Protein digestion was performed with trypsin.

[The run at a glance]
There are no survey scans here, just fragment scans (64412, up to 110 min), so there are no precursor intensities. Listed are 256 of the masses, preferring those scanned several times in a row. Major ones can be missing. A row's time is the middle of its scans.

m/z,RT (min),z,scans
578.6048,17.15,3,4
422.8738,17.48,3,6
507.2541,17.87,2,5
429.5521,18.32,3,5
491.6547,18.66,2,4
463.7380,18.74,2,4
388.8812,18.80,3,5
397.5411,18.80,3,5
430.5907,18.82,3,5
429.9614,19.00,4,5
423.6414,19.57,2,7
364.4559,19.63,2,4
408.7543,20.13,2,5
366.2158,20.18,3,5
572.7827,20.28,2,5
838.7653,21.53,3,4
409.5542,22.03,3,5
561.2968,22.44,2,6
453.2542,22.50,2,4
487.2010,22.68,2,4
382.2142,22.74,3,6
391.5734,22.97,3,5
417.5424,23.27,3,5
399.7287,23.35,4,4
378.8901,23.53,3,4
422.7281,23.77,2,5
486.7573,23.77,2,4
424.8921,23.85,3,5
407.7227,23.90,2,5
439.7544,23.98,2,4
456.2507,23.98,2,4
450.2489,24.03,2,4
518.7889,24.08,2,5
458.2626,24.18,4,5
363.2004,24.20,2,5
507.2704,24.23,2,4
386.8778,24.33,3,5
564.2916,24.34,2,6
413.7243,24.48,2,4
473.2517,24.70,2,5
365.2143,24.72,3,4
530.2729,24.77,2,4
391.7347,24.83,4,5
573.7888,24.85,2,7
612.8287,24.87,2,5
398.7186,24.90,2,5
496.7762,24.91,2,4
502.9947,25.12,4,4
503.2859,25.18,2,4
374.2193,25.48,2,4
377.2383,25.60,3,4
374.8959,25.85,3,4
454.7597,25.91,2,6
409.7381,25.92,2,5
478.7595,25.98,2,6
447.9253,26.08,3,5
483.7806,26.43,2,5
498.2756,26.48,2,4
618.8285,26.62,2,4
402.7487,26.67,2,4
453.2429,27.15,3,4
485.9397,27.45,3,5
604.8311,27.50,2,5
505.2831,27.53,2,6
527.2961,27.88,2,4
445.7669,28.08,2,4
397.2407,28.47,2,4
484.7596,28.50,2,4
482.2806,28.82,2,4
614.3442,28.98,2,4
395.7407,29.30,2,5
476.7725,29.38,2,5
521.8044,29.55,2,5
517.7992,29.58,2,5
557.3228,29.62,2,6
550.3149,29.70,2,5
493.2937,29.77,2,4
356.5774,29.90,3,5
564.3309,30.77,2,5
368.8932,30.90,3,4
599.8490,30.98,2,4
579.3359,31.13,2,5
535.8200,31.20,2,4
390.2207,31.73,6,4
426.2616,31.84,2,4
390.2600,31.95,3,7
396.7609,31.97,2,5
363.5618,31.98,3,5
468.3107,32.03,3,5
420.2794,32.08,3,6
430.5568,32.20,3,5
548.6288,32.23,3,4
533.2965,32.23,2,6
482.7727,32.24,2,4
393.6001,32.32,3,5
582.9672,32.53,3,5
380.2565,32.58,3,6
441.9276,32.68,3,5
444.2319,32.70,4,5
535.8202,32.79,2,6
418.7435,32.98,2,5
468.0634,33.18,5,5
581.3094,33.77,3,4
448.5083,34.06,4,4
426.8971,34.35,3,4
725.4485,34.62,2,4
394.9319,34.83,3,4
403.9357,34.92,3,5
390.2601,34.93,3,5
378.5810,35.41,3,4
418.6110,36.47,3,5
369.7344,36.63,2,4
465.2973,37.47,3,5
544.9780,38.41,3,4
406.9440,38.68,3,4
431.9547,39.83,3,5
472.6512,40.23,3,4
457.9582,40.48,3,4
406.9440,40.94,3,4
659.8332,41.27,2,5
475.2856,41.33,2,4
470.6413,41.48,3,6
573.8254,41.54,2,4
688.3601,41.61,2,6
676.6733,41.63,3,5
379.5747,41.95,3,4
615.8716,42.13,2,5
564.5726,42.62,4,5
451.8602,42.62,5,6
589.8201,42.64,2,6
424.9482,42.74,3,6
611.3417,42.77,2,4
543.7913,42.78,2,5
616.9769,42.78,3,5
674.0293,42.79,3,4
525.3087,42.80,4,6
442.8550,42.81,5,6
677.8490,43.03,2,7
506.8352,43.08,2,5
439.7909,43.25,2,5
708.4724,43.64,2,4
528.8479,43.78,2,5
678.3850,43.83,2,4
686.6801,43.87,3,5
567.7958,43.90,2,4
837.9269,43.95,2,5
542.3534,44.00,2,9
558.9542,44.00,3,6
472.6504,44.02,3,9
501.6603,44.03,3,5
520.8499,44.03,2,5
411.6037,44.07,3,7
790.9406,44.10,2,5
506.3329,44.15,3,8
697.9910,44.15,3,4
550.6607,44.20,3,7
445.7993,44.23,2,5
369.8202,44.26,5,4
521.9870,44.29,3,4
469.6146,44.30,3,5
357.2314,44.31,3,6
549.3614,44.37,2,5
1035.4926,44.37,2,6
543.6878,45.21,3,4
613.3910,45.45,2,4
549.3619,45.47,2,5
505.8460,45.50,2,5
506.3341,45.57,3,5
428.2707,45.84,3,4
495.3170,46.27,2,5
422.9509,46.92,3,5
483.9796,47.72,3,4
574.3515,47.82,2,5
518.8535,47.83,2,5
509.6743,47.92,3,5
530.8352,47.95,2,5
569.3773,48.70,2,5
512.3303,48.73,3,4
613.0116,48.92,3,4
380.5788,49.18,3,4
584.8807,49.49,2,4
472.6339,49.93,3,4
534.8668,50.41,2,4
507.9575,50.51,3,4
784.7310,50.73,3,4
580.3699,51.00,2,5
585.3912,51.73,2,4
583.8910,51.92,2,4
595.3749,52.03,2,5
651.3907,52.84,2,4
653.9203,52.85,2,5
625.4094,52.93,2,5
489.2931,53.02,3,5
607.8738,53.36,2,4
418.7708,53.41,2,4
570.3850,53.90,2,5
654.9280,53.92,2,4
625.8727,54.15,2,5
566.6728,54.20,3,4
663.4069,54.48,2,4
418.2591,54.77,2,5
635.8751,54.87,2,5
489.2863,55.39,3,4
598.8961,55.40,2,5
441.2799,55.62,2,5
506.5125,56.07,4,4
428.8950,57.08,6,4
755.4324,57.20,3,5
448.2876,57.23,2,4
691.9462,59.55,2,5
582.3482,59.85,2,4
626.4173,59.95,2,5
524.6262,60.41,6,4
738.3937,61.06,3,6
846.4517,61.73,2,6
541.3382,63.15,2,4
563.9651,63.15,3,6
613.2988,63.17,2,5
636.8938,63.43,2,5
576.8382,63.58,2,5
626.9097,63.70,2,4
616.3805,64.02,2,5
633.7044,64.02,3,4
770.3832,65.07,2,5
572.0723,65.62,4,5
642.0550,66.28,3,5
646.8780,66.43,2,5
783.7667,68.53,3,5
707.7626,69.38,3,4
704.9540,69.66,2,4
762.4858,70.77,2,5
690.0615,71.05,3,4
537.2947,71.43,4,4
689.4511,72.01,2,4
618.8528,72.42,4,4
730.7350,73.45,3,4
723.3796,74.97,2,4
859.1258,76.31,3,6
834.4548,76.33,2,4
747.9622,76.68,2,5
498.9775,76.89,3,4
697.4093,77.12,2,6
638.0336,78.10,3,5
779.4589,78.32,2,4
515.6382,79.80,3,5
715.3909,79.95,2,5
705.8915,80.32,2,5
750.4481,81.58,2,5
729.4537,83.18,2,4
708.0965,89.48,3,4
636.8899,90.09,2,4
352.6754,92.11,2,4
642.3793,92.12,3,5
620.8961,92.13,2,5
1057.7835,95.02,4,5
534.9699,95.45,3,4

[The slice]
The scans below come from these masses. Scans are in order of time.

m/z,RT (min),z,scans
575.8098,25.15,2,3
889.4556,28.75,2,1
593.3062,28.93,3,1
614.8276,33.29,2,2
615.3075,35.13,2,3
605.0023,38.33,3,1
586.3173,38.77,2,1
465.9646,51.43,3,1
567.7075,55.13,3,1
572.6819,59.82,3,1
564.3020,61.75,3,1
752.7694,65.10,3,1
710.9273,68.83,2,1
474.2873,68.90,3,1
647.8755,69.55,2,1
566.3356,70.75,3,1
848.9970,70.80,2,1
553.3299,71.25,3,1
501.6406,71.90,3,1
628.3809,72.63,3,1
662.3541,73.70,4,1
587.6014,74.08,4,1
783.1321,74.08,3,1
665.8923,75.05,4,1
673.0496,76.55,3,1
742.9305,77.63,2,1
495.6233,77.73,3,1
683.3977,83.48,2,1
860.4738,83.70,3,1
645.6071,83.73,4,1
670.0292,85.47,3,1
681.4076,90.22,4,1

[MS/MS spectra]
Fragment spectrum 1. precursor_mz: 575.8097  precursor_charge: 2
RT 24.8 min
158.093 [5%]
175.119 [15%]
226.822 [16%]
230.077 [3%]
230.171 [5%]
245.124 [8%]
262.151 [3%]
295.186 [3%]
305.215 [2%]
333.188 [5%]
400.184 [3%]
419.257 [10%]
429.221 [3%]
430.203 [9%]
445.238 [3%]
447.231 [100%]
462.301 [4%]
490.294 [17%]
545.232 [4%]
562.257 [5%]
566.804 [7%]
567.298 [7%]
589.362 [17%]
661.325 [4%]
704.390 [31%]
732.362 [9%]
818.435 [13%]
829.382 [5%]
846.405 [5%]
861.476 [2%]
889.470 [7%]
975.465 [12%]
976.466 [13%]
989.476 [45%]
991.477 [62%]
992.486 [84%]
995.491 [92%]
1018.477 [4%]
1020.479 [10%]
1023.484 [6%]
Labelled peaks:
y1: 175.12
y2: 262.15
y3: 333.19
y4: 447.23
y5: 562.26
y6: 661.33
y7: 732.36
b1: 419.26
b2: 490.29
b3: 589.36
b4: 704.39
b5: 818.44
b6: 889.47
y1-NH3: 158.09
y2-NH3: 245.12
y4-H2O: 429.22
y4-NH3: 430.20
y5-NH3: 545.23
a2: 462.30
a6: 861.48
precursor-H2O^2: 566.80
precursor-NH3^2: 567.30
DN internal: 230.08
AVDN internal: 400.18
cleaved tag: 305.22
Interpretation: [+304.2071]-NAVDNASR
Chance of being right: 99%
Competing matches: nothing close

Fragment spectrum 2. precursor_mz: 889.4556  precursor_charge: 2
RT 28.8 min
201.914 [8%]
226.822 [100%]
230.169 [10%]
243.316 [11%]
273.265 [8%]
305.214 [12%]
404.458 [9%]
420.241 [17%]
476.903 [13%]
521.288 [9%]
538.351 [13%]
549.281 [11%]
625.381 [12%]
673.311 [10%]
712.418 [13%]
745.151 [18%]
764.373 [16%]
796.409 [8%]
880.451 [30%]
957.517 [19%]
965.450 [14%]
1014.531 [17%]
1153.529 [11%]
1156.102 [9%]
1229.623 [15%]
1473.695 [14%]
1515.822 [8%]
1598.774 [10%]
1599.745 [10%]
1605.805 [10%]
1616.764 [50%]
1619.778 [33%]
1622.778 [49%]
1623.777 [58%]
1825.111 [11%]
Labelled peaks:
y2: 538.35
y3: 625.38
y4: 712.42
y7: 957.52
y8: 1014.53
y10: 1229.62
b1: 420.24
b2: 549.28
b4: 764.37
b7: 965.45
b9: 1153.53
a2: 521.29
precursor-H2O^2: 880.45
cleaved tag: 305.21
Interpretation: [+304.2071]-DESQGGSTSSSK[+304.2071]
Chance of being right: 99%
Competing matches: nothing close

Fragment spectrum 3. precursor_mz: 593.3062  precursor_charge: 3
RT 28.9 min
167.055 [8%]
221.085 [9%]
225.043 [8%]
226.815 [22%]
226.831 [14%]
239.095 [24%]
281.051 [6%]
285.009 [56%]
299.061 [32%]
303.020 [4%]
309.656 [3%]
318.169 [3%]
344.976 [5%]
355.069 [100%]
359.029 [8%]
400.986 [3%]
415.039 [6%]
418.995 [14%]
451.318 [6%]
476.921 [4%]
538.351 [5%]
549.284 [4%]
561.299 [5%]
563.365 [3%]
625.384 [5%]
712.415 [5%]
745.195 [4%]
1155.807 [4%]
The same neutral mass as scan 2, in a different charge state and at about the same time. Shared peaks include scan 2's b2, y2, y3 and y4.
Labelled peaks:
y1: 451.32
y2: 538.35
y3: 625.38
y4: 712.42
b2: 549.28
Interpretation: [+304.2071]-DESQGGSTSSSK[+304.2071]
Chance of being right: 90%
Competing matches: nothing close

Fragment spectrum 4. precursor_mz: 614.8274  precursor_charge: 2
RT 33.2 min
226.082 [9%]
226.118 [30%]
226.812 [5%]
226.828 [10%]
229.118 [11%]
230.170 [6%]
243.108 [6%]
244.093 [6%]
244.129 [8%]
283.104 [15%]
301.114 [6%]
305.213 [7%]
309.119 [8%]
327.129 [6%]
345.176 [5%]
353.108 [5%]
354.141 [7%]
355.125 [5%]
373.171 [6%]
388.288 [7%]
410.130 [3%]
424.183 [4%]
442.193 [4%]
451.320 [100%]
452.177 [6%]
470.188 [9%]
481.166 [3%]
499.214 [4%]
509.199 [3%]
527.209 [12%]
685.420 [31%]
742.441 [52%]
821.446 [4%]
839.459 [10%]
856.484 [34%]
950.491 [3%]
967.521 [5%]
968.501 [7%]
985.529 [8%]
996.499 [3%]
Labelled peaks:
y1: 451.32
y3: 685.42
y4: 742.44
y5: 856.48
y6: 985.53
b3: 244.13
b4: 373.17
y5-NH3: 839.46
y6-H2O: 967.52
y6-NH3: 968.50
b3-H2O: 226.12
b5-NH3: 470.19
b6-NH3: 527.21
a4: 345.18
EN-H2O internal: 226.08
VE internal: 229.12
NGA internal: 243.11
EN internal: 244.09
ENG-H2O internal: 283.10
ENG internal: 301.11
cleaved tag: 305.21
Interpretation: GSVENGAYK[+304.2071]
Chance of being right: 99%
Competing matches: nothing close

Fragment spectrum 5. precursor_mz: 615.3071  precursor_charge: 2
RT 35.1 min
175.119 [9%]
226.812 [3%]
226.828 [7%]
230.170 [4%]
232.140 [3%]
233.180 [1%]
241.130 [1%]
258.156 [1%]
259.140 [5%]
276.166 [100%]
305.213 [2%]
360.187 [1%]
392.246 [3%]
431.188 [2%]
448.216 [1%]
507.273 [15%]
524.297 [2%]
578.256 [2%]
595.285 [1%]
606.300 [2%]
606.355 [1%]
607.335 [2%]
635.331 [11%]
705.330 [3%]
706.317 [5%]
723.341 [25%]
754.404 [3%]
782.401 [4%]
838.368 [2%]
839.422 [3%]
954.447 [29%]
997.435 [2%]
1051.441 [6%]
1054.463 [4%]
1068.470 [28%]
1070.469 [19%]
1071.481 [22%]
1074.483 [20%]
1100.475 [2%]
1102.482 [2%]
Labelled peaks:
y1: 175.12
y2: 276.17
y4: 448.22
y5: 595.29
y6: 723.34
y7: 838.37
b1: 392.25
b2: 507.27
b3: 635.33
b4: 782.40
b5: 839.42
b6: 954.45
y2-H2O: 258.16
y2-NH3: 259.14
y4-NH3: 431.19
y5-NH3: 578.26
y6-H2O: 705.33
y6-NH3: 706.32
a3: 607.34
a4: 754.40
precursor-H2O^2: 606.30
cleaved tag: 305.21
Interpretation: [+304.2071]-SN[+0.9840]QFGDTR
Chance of being right: 99%
Competing matches: nothing close

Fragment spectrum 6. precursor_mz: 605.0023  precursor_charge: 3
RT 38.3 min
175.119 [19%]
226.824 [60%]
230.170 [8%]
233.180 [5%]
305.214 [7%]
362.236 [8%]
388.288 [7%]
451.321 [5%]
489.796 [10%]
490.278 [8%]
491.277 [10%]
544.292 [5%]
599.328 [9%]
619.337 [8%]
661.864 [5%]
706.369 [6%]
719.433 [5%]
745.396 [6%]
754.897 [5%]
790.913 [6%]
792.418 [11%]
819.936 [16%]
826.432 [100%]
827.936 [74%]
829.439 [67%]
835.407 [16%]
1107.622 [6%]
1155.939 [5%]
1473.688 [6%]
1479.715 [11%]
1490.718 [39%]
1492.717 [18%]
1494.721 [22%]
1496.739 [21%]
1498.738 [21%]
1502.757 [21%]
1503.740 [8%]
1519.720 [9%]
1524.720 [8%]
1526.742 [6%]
Labelled peaks:
y1: 175.12
y5^2: 489.80
y6: 1107.62
y8^2: 661.86
b1: 362.24
b2: 491.28
b3: 619.34
b4: 706.37
b5: 835.41
b9^2: 819.94
y3-NH3: 719.43
precursor-NH3^3: 599.33
cleaved tag: 305.21
Interpretation: [+304.2071]-GEQSELEK[+304.2071]ER
Chance of being right: 99%
Competing matches: nothing close

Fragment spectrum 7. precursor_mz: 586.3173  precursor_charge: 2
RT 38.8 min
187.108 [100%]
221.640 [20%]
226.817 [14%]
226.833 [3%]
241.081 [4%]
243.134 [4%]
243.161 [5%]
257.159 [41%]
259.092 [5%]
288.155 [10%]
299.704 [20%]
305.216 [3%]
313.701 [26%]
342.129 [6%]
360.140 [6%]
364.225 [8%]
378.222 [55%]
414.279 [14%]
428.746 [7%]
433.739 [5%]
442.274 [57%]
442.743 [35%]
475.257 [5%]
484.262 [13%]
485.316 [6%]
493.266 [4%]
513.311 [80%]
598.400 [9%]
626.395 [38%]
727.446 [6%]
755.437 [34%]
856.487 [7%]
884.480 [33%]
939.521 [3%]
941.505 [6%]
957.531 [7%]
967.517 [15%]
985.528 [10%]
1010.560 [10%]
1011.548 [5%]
Labelled peaks:
y2: 187.11
y3: 288.16
b1: 442.27
b2: 513.31
b3: 626.40
b4: 755.44
b4^2: 378.22
b5: 884.48
b5^2: 442.74
b6: 985.53
b6^2: 493.27
b5-H2O^2: 433.74
b6-H2O: 967.52
b6-H2O^2: 484.26
a1: 414.28
a2: 485.32
a3: 598.40
a4: 727.45
a5: 856.49
a6: 957.53
EE-H2O internal: 241.08
LE internal: 243.13
EE internal: 259.09
EET-H2O internal: 342.13
EET internal: 360.14
cleaved tag: 305.22
Interpretation: [+304.2071]-HALEETPA
Chance of being right: 99%
Competing matches: nothing close

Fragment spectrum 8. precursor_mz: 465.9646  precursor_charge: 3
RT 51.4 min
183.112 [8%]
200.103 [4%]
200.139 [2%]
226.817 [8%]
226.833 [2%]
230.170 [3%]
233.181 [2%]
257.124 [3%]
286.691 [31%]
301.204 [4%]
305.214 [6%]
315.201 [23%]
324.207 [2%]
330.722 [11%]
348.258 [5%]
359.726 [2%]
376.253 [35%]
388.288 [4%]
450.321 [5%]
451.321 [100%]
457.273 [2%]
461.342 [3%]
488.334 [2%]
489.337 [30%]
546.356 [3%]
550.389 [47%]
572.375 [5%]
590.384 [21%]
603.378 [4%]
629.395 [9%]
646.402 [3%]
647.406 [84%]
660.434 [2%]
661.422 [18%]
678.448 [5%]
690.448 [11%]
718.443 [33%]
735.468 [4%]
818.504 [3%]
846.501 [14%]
Labelled peaks:
y1: 451.32
y2: 550.39
y3: 678.45
b1: 376.25
b2: 489.34
b3: 590.38
b4: 647.41
b5: 718.44
b6: 846.50
y3-H2O: 660.43
y3-NH3: 661.42
b3-H2O: 572.38
b4-H2O: 629.40
a1: 348.26
a2: 461.34
a5: 690.45
a6: 818.50
AQ internal: 200.10
GAQ internal: 257.12
cleaved tag: 305.21
Interpretation: [+304.2071]-ALTGAQVK[+304.2071]
Chance of being right: 99%
Competing matches: nothing close

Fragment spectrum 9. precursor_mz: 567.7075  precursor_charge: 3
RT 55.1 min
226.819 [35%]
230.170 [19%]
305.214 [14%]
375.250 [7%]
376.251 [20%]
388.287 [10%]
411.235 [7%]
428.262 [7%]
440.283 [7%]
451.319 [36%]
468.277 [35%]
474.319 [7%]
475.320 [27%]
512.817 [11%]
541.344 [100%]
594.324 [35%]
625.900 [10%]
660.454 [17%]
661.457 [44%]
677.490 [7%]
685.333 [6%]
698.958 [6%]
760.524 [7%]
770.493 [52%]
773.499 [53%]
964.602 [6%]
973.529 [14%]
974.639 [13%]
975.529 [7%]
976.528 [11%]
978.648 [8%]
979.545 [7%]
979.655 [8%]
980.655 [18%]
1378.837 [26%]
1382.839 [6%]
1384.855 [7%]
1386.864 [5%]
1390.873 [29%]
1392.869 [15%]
Labelled peaks:
y1: 451.32
y3: 677.49
b1: 376.25
b4^2: 512.82
b6^2: 625.90
y4-H2O: 760.52
cleaved tag: 305.21
Interpretation: [+304.2071]-AK[+304.2071]DTLLK[+304.2071]
Chance of being right: 60%
Competing matches: something unlisted (40%)

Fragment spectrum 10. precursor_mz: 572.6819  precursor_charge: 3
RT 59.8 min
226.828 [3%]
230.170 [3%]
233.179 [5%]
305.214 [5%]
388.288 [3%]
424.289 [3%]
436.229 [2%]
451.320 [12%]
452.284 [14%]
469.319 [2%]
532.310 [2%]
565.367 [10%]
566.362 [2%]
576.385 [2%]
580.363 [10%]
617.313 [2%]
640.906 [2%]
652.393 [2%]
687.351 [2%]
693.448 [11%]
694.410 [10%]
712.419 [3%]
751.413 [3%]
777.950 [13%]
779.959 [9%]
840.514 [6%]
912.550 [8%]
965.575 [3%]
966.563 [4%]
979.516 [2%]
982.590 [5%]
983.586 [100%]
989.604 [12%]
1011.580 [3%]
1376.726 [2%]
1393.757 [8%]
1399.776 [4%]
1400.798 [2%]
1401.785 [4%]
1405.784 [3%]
Labelled peaks:
y3: 436.23
y8: 979.52
b3^2: 469.32
b5^2: 576.39
b6^2: 640.91
cleaved tag: 305.21
Interpretation: [+304.2071]-K[+304.2071]TVLTEFNR
Chance of being right: 90%
Competing matches: nothing close

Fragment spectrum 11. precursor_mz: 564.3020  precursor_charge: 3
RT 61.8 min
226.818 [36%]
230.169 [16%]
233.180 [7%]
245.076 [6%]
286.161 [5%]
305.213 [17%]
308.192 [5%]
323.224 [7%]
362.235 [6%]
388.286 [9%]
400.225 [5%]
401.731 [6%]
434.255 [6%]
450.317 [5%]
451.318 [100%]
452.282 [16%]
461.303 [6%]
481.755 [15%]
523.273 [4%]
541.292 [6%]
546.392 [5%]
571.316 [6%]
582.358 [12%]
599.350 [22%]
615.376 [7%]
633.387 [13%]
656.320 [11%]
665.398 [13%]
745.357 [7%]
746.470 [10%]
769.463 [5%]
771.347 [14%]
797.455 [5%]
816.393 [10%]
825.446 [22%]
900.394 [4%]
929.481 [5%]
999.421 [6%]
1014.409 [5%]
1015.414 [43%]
Labelled peaks:
y1: 451.32
y2: 582.36
b1: 452.28
b2: 599.35
b4: 825.45
b5^2: 481.76
y3-CH4SO: 665.40
a4: 797.46
cleaved tag: 305.21
Interpretation: [+304.2071]-FFPEHM[+15.9949]MK[+304.2071]
Chance of being right: 98%
Competing matches: nothing close

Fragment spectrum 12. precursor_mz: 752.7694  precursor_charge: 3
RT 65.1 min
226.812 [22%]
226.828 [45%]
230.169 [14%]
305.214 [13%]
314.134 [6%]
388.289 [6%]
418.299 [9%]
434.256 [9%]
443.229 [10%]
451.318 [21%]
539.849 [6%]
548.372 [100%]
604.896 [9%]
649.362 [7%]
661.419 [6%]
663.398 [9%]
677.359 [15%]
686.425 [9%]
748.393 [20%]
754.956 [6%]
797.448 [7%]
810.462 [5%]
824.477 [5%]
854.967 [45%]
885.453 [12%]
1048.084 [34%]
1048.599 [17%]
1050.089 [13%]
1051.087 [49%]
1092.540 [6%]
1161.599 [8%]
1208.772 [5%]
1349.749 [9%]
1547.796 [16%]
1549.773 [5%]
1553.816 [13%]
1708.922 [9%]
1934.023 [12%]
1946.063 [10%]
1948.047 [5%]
Labelled peaks:
y1: 451.32
y2: 548.37
y3: 663.40
y5: 1208.77
y5^2: 604.90
y6^2: 686.43
y7^2: 754.96
b1: 434.26
b3: 677.36
b4: 748.39
b5: 885.45
b5^2: 443.23
b7: 1161.60
b8^2: 797.45
b9: 1708.92
b9^2: 854.97
a3: 649.36
LK[+304.2071]D internal: 661.42
YLK[+304.2071]D internal: 824.48
cleaved tag: 305.21
Interpretation: [+304.2071]-EGWAHYLK[+304.2071]DPK[+304.2071]
Chance of being right: 99%
Competing matches: nothing close

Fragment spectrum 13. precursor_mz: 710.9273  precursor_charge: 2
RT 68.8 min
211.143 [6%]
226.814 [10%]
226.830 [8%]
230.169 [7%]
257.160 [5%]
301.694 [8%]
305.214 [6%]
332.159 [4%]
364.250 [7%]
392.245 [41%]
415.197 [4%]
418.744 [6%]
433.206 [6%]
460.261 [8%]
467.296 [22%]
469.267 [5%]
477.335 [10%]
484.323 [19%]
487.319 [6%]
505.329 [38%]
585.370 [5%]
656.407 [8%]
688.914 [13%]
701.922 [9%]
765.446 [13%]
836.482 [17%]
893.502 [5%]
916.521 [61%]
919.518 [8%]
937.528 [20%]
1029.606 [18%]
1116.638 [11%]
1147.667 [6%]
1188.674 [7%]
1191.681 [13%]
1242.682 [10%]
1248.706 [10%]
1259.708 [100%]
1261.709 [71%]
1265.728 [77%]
Labelled peaks:
y4: 484.32
y5: 585.37
y6: 656.41
y8: 916.52
y9: 1029.61
b1: 392.25
b2: 505.33
b4: 765.45
b5: 836.48
b6: 937.53
b8: 1147.67
y2-NH3: 257.16
y4-NH3: 467.30
b2-H2O: 487.32
b6-H2O: 919.52
a1: 364.25
a2: 477.34
precursor-H2O^2: 701.92
LP internal: 211.14
PYA internal: 332.16
PYAT internal: 433.21
cleaved tag: 305.21
Interpretation: [+304.2071]-SLPYATPLVR
Chance of being right: 99%
Competing matches: nothing close

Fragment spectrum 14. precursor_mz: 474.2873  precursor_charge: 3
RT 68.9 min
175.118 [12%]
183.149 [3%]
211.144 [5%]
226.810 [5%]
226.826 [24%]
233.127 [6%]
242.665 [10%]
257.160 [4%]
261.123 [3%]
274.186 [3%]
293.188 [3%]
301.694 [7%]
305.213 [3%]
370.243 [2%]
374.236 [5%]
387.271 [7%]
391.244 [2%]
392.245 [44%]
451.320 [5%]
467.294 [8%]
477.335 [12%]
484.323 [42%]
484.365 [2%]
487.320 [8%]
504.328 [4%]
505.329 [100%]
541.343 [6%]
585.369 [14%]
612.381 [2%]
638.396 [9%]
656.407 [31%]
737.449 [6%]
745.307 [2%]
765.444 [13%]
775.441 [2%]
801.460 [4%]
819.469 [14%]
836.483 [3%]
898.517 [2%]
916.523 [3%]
Same neutral mass as scan 13, at another charge and at about the same time. The peaks in common include that scan's b1, b2, b4, b5, y4, y5, y6 and y8.
Labelled peaks:
y1: 175.12
y2: 274.19
y3: 387.27
y4: 484.32
y4^2: 242.67
y5: 585.37
y5^2: 293.19
y6: 656.41
y7: 819.47
y8: 916.52
b1: 392.25
b2: 505.33
b4: 765.44
b5: 836.48
y2-NH3: 257.16
y3-NH3: 370.24
y4-NH3: 467.29
y6-H2O: 638.40
y7-H2O: 801.46
y8-H2O: 898.52
b2-H2O: 487.32
a2: 477.34
a4: 737.45
LP-CO internal: 183.15
LP internal: 211.14
PY-CO internal: 233.13
PY internal: 261.12
cleaved tag: 305.21
Interpretation: [+304.2071]-SLPYATPLVR
Chance of being right: 99%
Competing matches: nothing close

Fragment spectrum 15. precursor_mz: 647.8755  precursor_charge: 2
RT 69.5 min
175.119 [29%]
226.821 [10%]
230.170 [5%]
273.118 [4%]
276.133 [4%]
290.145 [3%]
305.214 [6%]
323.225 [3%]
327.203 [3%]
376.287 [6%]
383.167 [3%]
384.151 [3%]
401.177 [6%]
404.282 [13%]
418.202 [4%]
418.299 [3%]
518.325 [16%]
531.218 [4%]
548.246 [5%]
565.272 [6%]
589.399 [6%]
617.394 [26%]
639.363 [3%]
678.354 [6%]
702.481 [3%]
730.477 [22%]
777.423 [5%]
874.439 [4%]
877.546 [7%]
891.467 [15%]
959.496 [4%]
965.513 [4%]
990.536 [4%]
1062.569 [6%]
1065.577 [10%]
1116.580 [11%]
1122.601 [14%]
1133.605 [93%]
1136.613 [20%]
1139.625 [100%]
Labelled peaks:
y1: 175.12
y2: 290.15
y3: 418.20
y4: 565.27
y5: 678.35
y6: 777.42
y7: 891.47
b1: 404.28
b2: 518.33
b3: 617.39
b4: 730.48
b5: 877.55
y2-NH3: 273.12
y3-NH3: 401.18
y4-NH3: 548.25
y7-NH3: 874.44
a1: 376.29
a3: 589.40
a4: 702.48
precursor-NH3^2: 639.36
NVL internal: 327.20
cleaved tag: 305.21
Interpretation: [+304.2071]-VNVLFQDR
Chance of being right: 99%
Competing matches: nothing close

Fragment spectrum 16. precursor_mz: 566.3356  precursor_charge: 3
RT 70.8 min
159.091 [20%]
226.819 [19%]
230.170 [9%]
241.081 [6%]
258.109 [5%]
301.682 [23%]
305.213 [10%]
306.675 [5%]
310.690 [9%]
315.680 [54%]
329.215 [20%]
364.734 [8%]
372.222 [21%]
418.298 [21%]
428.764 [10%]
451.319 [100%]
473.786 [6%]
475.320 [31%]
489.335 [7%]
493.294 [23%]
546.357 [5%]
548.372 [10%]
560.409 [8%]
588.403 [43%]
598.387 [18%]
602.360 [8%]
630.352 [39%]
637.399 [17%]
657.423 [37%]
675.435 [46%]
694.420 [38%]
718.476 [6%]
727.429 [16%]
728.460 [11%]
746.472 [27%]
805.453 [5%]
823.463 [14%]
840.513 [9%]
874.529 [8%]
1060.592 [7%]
Labelled peaks:
y1: 451.32
y2: 637.40
y3: 694.42
y4: 823.46
b1: 418.30
b2: 475.32
b3: 588.40
b4: 675.44
b5: 746.47
b6: 874.53
b8: 1060.59
y2-NH3^2: 310.69
y4-H2O: 805.45
b4-H2O: 657.42
b5-H2O: 728.46
a3: 560.41
a5: 718.48
QE internal: 258.11
immonium W: 159.09
cleaved tag: 305.21
Interpretation: [+304.2071]-LGLSAQEGWK[+304.2071]
Chance of being right: 99%
Competing matches: nothing close

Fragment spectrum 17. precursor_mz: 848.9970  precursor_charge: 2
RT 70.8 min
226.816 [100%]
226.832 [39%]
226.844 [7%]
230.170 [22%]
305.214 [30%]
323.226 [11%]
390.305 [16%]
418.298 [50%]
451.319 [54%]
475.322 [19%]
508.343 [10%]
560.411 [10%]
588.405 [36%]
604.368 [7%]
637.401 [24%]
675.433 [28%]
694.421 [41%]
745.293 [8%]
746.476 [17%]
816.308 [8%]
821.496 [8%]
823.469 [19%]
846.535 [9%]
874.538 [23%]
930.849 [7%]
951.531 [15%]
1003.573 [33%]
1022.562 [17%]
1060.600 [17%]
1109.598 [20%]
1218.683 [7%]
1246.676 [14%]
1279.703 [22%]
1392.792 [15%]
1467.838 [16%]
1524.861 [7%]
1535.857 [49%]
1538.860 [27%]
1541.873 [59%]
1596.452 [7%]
Same neutral mass as scan 16, at another charge and at about the same time. Shared peaks include scan 16's b4, b5, b6, b8, y1, y2, y3 and y4.
Labelled peaks:
y1: 451.32
y2: 637.40
y3: 694.42
y4: 823.47
y5: 951.53
y6: 1022.56
y7: 1109.60
y9: 1279.70
b1: 418.30
b2: 475.32
b3: 588.41
b4: 675.43
b5: 746.48
b6: 874.54
b7: 1003.57
b8: 1060.60
b9: 1246.68
a1: 390.31
a3: 560.41
a6: 846.54
a9: 1218.68
cleaved tag: 305.21
Interpretation: [+304.2071]-LGLSAQEGWK[+304.2071]
Chance of being right: 99%
Competing matches: nothing close

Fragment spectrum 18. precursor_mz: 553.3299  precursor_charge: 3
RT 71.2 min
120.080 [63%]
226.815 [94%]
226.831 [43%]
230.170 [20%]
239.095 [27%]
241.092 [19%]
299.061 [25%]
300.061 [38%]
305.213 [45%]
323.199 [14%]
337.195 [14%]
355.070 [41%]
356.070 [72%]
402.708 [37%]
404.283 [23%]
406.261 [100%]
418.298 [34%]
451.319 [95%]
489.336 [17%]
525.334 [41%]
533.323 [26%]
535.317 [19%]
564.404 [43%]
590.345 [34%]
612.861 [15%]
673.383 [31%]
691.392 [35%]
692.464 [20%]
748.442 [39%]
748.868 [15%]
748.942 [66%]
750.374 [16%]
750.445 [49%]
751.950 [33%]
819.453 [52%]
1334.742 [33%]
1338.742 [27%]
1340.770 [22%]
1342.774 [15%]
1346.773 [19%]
Labelled peaks:
y1: 451.32
y2: 564.40
y3: 692.46
b1: 418.30
b2: 533.32
b3: 590.35
b4: 691.39
b5: 819.45
b4-H2O: 673.38
immonium F: 120.08
cleaved tag: 305.21
Interpretation: [+304.2071]-LDGTQFQLK[+304.2071]
Chance of being right: 99%
Competing matches: nothing close

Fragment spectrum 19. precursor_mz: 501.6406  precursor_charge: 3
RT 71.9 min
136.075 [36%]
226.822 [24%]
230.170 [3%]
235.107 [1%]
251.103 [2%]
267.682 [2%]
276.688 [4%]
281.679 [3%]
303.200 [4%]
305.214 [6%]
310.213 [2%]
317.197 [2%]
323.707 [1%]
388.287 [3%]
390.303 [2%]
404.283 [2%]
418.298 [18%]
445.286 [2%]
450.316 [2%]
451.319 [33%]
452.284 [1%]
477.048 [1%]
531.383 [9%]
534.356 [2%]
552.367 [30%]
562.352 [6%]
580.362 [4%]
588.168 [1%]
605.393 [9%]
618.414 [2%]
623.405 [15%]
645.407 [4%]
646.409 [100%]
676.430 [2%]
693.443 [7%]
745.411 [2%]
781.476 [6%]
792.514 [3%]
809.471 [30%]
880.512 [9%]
Labelled peaks:
y1: 451.32
y2: 552.37
y2^2: 276.69
y3: 623.41
b1: 418.30
b2: 531.38
b3: 646.41
b4: 809.47
b5: 880.51
y2-H2O: 534.36
y2-H2O^2: 267.68
y3-H2O: 605.39
y3-H2O^2: 303.20
y4-H2O: 676.43
a1: 390.30
a3: 618.41
a4: 781.48
YA internal: 235.11
immonium Y: 136.08
cleaved tag: 305.21
Interpretation: [+304.2071]-LLDYAATK[+304.2071]
Chance of being right: 99%
Competing matches: nothing close

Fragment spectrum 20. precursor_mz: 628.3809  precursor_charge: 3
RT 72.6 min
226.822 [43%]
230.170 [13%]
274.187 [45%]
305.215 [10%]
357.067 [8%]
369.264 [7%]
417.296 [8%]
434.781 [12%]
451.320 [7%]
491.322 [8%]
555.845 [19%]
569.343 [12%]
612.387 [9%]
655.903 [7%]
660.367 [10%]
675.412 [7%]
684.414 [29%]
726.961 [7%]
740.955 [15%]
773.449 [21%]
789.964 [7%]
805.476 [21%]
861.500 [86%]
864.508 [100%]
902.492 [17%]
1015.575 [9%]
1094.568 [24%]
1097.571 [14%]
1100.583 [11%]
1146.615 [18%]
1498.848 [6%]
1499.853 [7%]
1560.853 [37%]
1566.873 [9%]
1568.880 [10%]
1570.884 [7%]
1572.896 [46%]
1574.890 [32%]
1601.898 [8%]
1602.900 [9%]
Labelled peaks:
y2: 274.19
y6: 660.37
y7: 773.45
y8: 902.49
y9: 1015.58
y10: 1146.62
b1^2: 369.26
b2^2: 434.78
b3^2: 491.32
b4^2: 555.85
b5^2: 612.39
b6^2: 655.90
b7^2: 684.41
b8^2: 740.96
b9^2: 805.48
b7-H2O^2: 675.41
cleaved tag: 305.22
Interpretation: [+304.2071]-K[+304.2071]MIELSGLEVR
Chance of being right: 99%
Competing matches: nothing close

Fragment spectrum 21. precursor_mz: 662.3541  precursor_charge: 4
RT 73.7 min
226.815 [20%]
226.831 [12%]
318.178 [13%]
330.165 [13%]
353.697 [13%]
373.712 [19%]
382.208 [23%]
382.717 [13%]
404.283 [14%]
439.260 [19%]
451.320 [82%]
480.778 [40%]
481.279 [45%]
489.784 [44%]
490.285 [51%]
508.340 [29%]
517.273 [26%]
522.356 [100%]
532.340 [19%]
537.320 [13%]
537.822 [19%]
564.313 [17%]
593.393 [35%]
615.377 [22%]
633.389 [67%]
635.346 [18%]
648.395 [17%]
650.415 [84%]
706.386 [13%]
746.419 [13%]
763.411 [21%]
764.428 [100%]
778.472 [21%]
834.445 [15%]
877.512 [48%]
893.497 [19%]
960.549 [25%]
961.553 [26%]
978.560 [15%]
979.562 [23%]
Labelled peaks:
y1: 451.32
y2: 508.34
b2: 564.31
b3: 635.35
b4: 706.39
b5: 763.41
b6: 834.45
y4-H2O: 648.40
Interpretation: [+304.2071]-MQAAGAQAYLVNTGWNGTGK[+304.2071]
Chance of being right: 90%
Competing matches: nothing close

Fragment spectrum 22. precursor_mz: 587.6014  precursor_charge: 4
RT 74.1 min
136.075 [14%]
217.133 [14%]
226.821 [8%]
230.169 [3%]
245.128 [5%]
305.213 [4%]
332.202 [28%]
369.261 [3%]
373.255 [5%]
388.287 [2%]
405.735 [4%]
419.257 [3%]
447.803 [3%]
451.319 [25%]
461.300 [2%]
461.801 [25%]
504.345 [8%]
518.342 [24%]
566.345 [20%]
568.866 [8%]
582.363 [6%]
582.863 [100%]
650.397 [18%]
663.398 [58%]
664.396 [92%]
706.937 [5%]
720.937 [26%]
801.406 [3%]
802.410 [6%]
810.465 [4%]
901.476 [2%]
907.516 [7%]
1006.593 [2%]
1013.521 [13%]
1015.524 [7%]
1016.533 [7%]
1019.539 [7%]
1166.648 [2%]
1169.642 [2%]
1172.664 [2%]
Labelled peaks:
y1: 451.32
y2: 566.35
y3: 663.40
y3^2: 332.20
y4: 810.47
y4^2: 405.74
y5: 907.52
b1^2: 369.26
b3^2: 461.80
b4^2: 518.34
b5^2: 582.86
b6^2: 664.40
b7^2: 720.94
y7-NH3: 1166.65
PF-CO internal: 217.13
PF internal: 245.13
immonium Y: 136.08
cleaved tag: 305.21
Interpretation: [+304.2071]-K[+304.2071]GQIEYIPFPDK[+304.2071]
Chance of being right: 99%
Competing matches: nothing close

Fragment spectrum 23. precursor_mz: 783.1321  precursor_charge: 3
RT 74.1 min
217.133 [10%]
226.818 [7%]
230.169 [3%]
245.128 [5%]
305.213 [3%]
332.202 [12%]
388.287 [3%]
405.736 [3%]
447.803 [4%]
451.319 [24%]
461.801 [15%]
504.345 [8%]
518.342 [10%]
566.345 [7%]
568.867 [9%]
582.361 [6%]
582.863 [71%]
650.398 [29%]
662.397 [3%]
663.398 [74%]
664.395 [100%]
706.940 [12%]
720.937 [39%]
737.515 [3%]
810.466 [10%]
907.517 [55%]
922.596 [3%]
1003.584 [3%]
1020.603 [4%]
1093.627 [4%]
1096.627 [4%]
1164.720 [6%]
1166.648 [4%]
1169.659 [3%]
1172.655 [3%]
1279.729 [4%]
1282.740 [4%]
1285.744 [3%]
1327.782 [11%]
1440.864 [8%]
Same neutral mass as scan 22, at another charge and at about the same time. The peaks in common include that scan's b7^2, y1, y2, y3, y3^2, y4, y4^2 and y5.
Labelled peaks:
y1: 451.32
y2: 566.35
y3: 663.40
y3^2: 332.20
y4: 810.47
y4^2: 405.74
y5: 907.52
y6: 1020.60
b1: 737.52
b3: 922.60
b3^2: 461.80
b4^2: 518.34
b5: 1164.72
b5^2: 582.86
b6: 1327.78
b6^2: 664.40
b7: 1440.86
b7^2: 720.94
y6-NH3: 1003.58
y7-NH3: 1166.65
PF-CO internal: 217.13
PF internal: 245.13
cleaved tag: 305.21
Interpretation: [+304.2071]-K[+304.2071]GQIEYIPFPDK[+304.2071]
Chance of being right: 99%
Competing matches: nothing close

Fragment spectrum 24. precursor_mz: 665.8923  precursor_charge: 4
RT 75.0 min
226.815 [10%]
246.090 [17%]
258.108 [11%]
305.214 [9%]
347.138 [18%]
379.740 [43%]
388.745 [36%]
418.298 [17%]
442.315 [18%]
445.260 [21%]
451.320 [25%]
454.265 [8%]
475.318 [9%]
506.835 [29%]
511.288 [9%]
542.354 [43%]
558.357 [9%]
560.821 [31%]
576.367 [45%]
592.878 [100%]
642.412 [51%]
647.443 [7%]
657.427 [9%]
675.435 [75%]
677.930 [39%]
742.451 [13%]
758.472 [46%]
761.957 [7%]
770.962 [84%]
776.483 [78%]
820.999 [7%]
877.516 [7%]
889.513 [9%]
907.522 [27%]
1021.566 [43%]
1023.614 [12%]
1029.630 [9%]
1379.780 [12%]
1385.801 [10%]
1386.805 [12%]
Labelled peaks:
y1: 451.32
y2^2: 442.32
y3^2: 506.84
y4^2: 542.35
y5^2: 592.88
y6^2: 642.41
y7^2: 677.93
y8^2: 742.45
y9^2: 770.96
y11^2: 877.52
b1: 418.30
b2: 475.32
b3: 576.37
b4: 675.44
b5: 776.48
b6: 907.52
b7: 1021.57
y9-H2O^2: 761.96
b3-H2O: 558.36
b4-H2O: 657.43
b5-H2O: 758.47
b6-H2O: 889.51
a4: 647.44
MN internal: 246.09
GEA internal: 258.11
TMN internal: 347.14
cleaved tag: 305.21
Interpretation: [+304.2071]-IGTVTMNVGEAVTAEK[+304.2071]K[+304.2071]
Chance of being right: 99%
Competing matches: nothing close

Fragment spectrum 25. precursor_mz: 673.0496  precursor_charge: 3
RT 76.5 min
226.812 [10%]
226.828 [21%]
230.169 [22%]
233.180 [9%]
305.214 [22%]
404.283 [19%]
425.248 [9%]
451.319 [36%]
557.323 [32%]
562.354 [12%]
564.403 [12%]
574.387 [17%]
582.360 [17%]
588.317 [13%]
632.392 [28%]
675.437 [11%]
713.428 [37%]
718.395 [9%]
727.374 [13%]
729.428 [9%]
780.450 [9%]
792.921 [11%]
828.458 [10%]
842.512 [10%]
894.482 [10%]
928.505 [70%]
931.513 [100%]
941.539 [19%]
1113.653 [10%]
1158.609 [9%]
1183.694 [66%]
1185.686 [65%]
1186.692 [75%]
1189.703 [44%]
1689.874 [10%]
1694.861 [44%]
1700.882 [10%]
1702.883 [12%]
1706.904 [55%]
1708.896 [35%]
Labelled peaks:
y1: 451.32
y2: 582.36
y3: 729.43
y4: 842.51
y6^2: 557.32
y11^2: 828.46
b3: 562.35
b4: 675.44
b8^2: 588.32
b10^2: 718.40
b8-NH3: 1158.61
cleaved tag: 305.21
Interpretation: [+304.2071]-GSLLNDRDLFMK[+304.2071]
Chance of being right: 99%
Competing matches: nothing close

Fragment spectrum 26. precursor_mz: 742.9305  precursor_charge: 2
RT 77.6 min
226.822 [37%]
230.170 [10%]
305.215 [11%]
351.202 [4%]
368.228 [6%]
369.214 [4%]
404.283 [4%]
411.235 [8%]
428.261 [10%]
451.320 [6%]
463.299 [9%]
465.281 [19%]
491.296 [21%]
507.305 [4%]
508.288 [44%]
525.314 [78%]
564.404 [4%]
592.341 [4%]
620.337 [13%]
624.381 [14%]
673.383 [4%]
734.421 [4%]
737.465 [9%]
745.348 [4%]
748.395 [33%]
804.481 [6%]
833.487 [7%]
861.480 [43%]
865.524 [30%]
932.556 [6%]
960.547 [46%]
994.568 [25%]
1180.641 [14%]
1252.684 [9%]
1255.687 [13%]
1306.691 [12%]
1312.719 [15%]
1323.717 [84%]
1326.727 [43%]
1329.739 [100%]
Labelled peaks:
y4: 428.26
y5: 525.31
y6: 624.38
y7: 737.47
y8: 865.52
y9: 994.57
b1: 491.30
b2: 620.34
b3: 748.40
b4: 861.48
b5: 960.55
y4-NH3: 411.24
y5-NH3: 508.29
a1: 463.30
a2: 592.34
a4: 833.49
a5: 932.56
precursor-NH3^2: 734.42
VPPG internal: 351.20
cleaved tag: 305.22
Interpretation: [+304.2071]-WEQLVPPGVR
Chance of being right: 99%
Competing matches: nothing close

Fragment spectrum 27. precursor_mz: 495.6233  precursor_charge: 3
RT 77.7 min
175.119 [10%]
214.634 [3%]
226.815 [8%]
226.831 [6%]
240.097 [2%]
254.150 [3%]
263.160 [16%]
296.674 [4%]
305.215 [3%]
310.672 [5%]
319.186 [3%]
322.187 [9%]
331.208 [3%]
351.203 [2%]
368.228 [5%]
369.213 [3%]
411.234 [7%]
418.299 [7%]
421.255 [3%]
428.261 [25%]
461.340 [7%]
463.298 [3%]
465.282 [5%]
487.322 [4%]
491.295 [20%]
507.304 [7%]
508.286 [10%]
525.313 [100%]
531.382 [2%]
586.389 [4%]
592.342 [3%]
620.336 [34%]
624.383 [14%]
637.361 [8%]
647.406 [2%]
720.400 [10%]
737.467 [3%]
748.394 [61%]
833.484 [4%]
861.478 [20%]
The same neutral mass as scan 26, at another charge and at about the same time. Shared peaks include that scan's b1, b2, b3, b4, y4, y5, y6 and y7.
Labelled peaks:
y1: 175.12
y3: 331.21
y4: 428.26
y4^2: 214.63
y5: 525.31
y5^2: 263.16
y6: 624.38
y7: 737.47
b1: 491.30
b2: 620.34
b3: 748.39
b4: 861.48
y4-NH3: 411.23
y5-NH3: 508.29
a1: 463.30
a2: 592.34
a3: 720.40
a4: 833.48
PGV internal: 254.15
VPPG internal: 351.20
cleaved tag: 305.22
Interpretation: [+304.2071]-WEQLVPPGVR
Chance of being right: 99%
Competing matches: nothing close

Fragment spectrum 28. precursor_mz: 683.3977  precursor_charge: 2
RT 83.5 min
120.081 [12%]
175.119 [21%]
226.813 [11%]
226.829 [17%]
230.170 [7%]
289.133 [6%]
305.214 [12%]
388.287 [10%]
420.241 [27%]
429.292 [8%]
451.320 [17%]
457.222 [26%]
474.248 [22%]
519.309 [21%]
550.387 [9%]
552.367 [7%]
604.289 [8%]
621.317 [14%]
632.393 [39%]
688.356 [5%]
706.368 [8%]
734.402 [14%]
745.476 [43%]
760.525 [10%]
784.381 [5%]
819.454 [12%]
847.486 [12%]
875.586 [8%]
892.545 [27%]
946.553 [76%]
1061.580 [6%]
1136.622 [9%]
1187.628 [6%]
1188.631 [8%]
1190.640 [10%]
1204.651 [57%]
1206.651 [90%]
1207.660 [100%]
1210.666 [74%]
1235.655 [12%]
Labelled peaks:
y1: 175.12
y4: 474.25
y5: 621.32
y6: 734.40
y7: 847.49
y8: 946.55
b1: 420.24
b2: 519.31
b3: 632.39
b4: 745.48
b5: 892.55
y2-NH3: 289.13
y4-NH3: 457.22
y5-NH3: 604.29
immonium F: 120.08
cleaved tag: 305.21
Interpretation: [+304.2071]-DVILFPAMR
Chance of being right: 99%
Competing matches: nothing close

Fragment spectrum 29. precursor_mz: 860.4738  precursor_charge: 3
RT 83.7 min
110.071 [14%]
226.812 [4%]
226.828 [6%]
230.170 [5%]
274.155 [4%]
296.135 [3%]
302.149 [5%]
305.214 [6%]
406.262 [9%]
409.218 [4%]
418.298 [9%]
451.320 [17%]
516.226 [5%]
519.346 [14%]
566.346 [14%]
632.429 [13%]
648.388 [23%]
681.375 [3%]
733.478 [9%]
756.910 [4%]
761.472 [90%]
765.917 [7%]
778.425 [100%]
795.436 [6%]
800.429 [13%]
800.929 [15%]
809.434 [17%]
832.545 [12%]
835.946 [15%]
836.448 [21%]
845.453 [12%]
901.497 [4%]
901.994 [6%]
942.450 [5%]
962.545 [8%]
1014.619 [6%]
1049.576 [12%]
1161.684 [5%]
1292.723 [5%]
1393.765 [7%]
Labelled peaks:
y1: 451.32
y2: 566.35
y3: 681.38
y4: 778.43
y6: 962.55
y7: 1049.58
b1: 406.26
b2: 519.35
b3: 632.43
b4: 761.47
b7: 1014.62
b8: 1161.68
b9: 1292.72
b10: 1393.77
b11^2: 765.92
b12^2: 809.43
b14^2: 901.50
b11-H2O^2: 756.91
b12-H2O^2: 800.43
b13-H2O^2: 835.95
a4: 733.48
HSA internal: 296.14
PGF internal: 302.15
HSAI internal: 409.22
immonium H: 110.07
cleaved tag: 305.21
b12-H2O^2 M+1: 800.93
b13-H2O^2 M+1: 836.45
b14^2 M+1: 901.99
Interpretation: [+304.2071]-TLIEVPGFMTHSAIPDDK[+304.2071]
Chance of being right: 99%
Competing matches: nothing close

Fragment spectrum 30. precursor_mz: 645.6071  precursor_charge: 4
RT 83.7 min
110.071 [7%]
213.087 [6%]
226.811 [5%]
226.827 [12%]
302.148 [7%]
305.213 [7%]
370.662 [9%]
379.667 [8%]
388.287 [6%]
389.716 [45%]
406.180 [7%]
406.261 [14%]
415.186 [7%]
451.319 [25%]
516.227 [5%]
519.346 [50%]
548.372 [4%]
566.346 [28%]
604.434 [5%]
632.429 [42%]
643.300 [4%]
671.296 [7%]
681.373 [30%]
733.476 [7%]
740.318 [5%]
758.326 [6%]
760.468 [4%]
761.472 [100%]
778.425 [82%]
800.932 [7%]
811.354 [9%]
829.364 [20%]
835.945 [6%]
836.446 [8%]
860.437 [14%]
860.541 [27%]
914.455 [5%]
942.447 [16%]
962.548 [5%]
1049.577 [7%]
The same neutral mass as scan 29, in a different charge state and at about the same time. The peaks in common include that scan's b3, b4, y1, y2, y3, y4, y6 and y7.
Labelled peaks:
y1: 451.32
y2: 566.35
y3: 681.37
y4: 778.43
y4^2: 389.72
y6: 962.55
y7: 1049.58
y13^2: 860.44
b1: 406.26
b2: 519.35
b3: 632.43
b4: 761.47
b5: 860.54
b13-H2O^2: 835.95
a3: 604.43
a4: 733.48
PD internal: 213.09
PGF internal: 302.15
PGFMTH internal: 671.30
immonium H: 110.07
cleaved tag: 305.21
b13-H2O^2 M+1: 836.45
Interpretation: [+304.2071]-TLIEVPGFMTHSAIPDDK[+304.2071]
Chance of being right: 99%
Competing matches: nothing close

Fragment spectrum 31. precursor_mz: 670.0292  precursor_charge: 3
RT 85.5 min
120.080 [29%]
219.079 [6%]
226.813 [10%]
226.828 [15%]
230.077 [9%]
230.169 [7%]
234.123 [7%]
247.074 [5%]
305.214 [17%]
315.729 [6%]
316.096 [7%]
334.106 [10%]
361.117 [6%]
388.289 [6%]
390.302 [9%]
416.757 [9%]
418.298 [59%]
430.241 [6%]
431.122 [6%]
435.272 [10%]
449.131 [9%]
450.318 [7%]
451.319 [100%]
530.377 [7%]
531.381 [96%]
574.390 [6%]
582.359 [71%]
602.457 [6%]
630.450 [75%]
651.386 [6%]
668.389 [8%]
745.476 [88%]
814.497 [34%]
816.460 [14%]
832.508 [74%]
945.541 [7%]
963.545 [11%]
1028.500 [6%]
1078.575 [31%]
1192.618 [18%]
Labelled peaks:
y1: 451.32
y2: 582.36
y4: 816.46
b1: 418.30
b2: 531.38
b3: 630.45
b4: 745.48
b5: 832.51
b6: 963.55
b7: 1078.58
b8: 1192.62
y3-H2O: 651.39
y6-NH3: 1028.50
b5-H2O: 814.50
b6-H2O: 945.54
a1: 390.30
a3: 602.46
SM internal: 219.08
DN internal: 230.08
MD internal: 247.07
DSM-H2O internal: 316.10
DSM internal: 334.11
MDN internal: 361.12
DSMD internal: 449.13
immonium F: 120.08
cleaved tag: 305.21
Interpretation: [+304.2071]-ILVDSMDNFSMK[+304.2071]
Chance of being right: 99%
Competing matches: nothing close

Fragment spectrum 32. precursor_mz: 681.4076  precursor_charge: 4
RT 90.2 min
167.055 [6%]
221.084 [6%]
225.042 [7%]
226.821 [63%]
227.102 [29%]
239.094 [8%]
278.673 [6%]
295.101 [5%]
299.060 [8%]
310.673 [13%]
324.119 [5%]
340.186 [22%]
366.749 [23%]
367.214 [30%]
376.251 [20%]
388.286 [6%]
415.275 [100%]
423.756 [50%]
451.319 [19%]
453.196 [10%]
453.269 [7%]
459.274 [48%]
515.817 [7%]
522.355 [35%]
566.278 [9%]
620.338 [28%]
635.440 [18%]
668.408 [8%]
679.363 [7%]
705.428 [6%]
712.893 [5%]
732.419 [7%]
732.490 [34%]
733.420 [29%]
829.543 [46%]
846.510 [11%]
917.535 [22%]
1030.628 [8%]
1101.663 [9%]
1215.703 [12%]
Labelled peaks:
y1: 451.32
y2: 522.36
y3: 635.44
y4: 732.49
y4^2: 366.75
y5: 829.54
y5^2: 415.28
b1: 376.25
b3: 620.34
b4: 733.42
b5: 846.51
b6: 917.54
b7: 1030.63
b8: 1101.66
b9: 1215.70
a4: 705.43
PE internal: 227.10
PEI internal: 340.19
PEPE internal: 453.20
PEIL internal: 453.27
PEPEI internal: 566.28
PEPEIL internal: 679.36
Interpretation: [+304.2071]-APM[+15.9949]ILALANPEPEILPPLAK[+304.2071]
Chance of being right: 99%
Competing matches: nothing close

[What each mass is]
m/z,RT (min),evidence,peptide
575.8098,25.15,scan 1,[+304.2071]-NAVDNASR
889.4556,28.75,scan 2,[+304.2071]-DESQGGSTSSSK[+304.2071]
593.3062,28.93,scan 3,[+304.2071]-DESQGGSTSSSK[+304.2071]
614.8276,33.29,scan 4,GSVENGAYK[+304.2071]
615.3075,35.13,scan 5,[+304.2071]-SN[+0.9840]QFGDTR
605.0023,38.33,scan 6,[+304.2071]-GEQSELEK[+304.2071]ER
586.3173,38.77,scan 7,[+304.2071]-HALEETPA
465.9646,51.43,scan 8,[+304.2071]-ALTGAQVK[+304.2071]
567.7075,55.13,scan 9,[+304.2071]-AK[+304.2071]DTLLK[+304.2071] (uncertain)
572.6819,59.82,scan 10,[+304.2071]-K[+304.2071]TVLTEFNR
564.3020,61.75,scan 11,[+304.2071]-FFPEHM[+15.9949]MK[+304.2071]
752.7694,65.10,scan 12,[+304.2071]-EGWAHYLK[+304.2071]DPK[+304.2071]
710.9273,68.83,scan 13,[+304.2071]-SLPYATPLVR
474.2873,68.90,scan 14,[+304.2071]-SLPYATPLVR
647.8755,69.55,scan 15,[+304.2071]-VNVLFQDR
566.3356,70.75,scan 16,[+304.2071]-LGLSAQEGWK[+304.2071]
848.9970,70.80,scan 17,[+304.2071]-LGLSAQEGWK[+304.2071]
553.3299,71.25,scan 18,[+304.2071]-LDGTQFQLK[+304.2071]
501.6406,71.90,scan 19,[+304.2071]-LLDYAATK[+304.2071]
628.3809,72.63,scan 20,[+304.2071]-K[+304.2071]MIELSGLEVR
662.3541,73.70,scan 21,[+304.2071]-MQAAGAQAYLVNTGWNGTGK[+304.2071]
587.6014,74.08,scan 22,[+304.2071]-K[+304.2071]GQIEYIPFPDK[+304.2071]
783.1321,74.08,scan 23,[+304.2071]-K[+304.2071]GQIEYIPFPDK[+304.2071]
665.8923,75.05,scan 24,[+304.2071]-IGTVTMNVGEAVTAEK[+304.2071]K[+304.2071]
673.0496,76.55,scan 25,[+304.2071]-GSLLNDRDLFMK[+304.2071]
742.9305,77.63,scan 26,[+304.2071]-WEQLVPPGVR
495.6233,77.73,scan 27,[+304.2071]-WEQLVPPGVR
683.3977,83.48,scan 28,[+304.2071]-DVILFPAMR
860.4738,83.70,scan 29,[+304.2071]-TLIEVPGFMTHSAIPDDK[+304.2071]
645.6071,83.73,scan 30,[+304.2071]-TLIEVPGFMTHSAIPDDK[+304.2071]
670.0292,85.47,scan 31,[+304.2071]-ILVDSMDNFSMK[+304.2071]
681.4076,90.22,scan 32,[+304.2071]-APM[+15.9949]ILALANPEPEILPPLAK[+304.2071]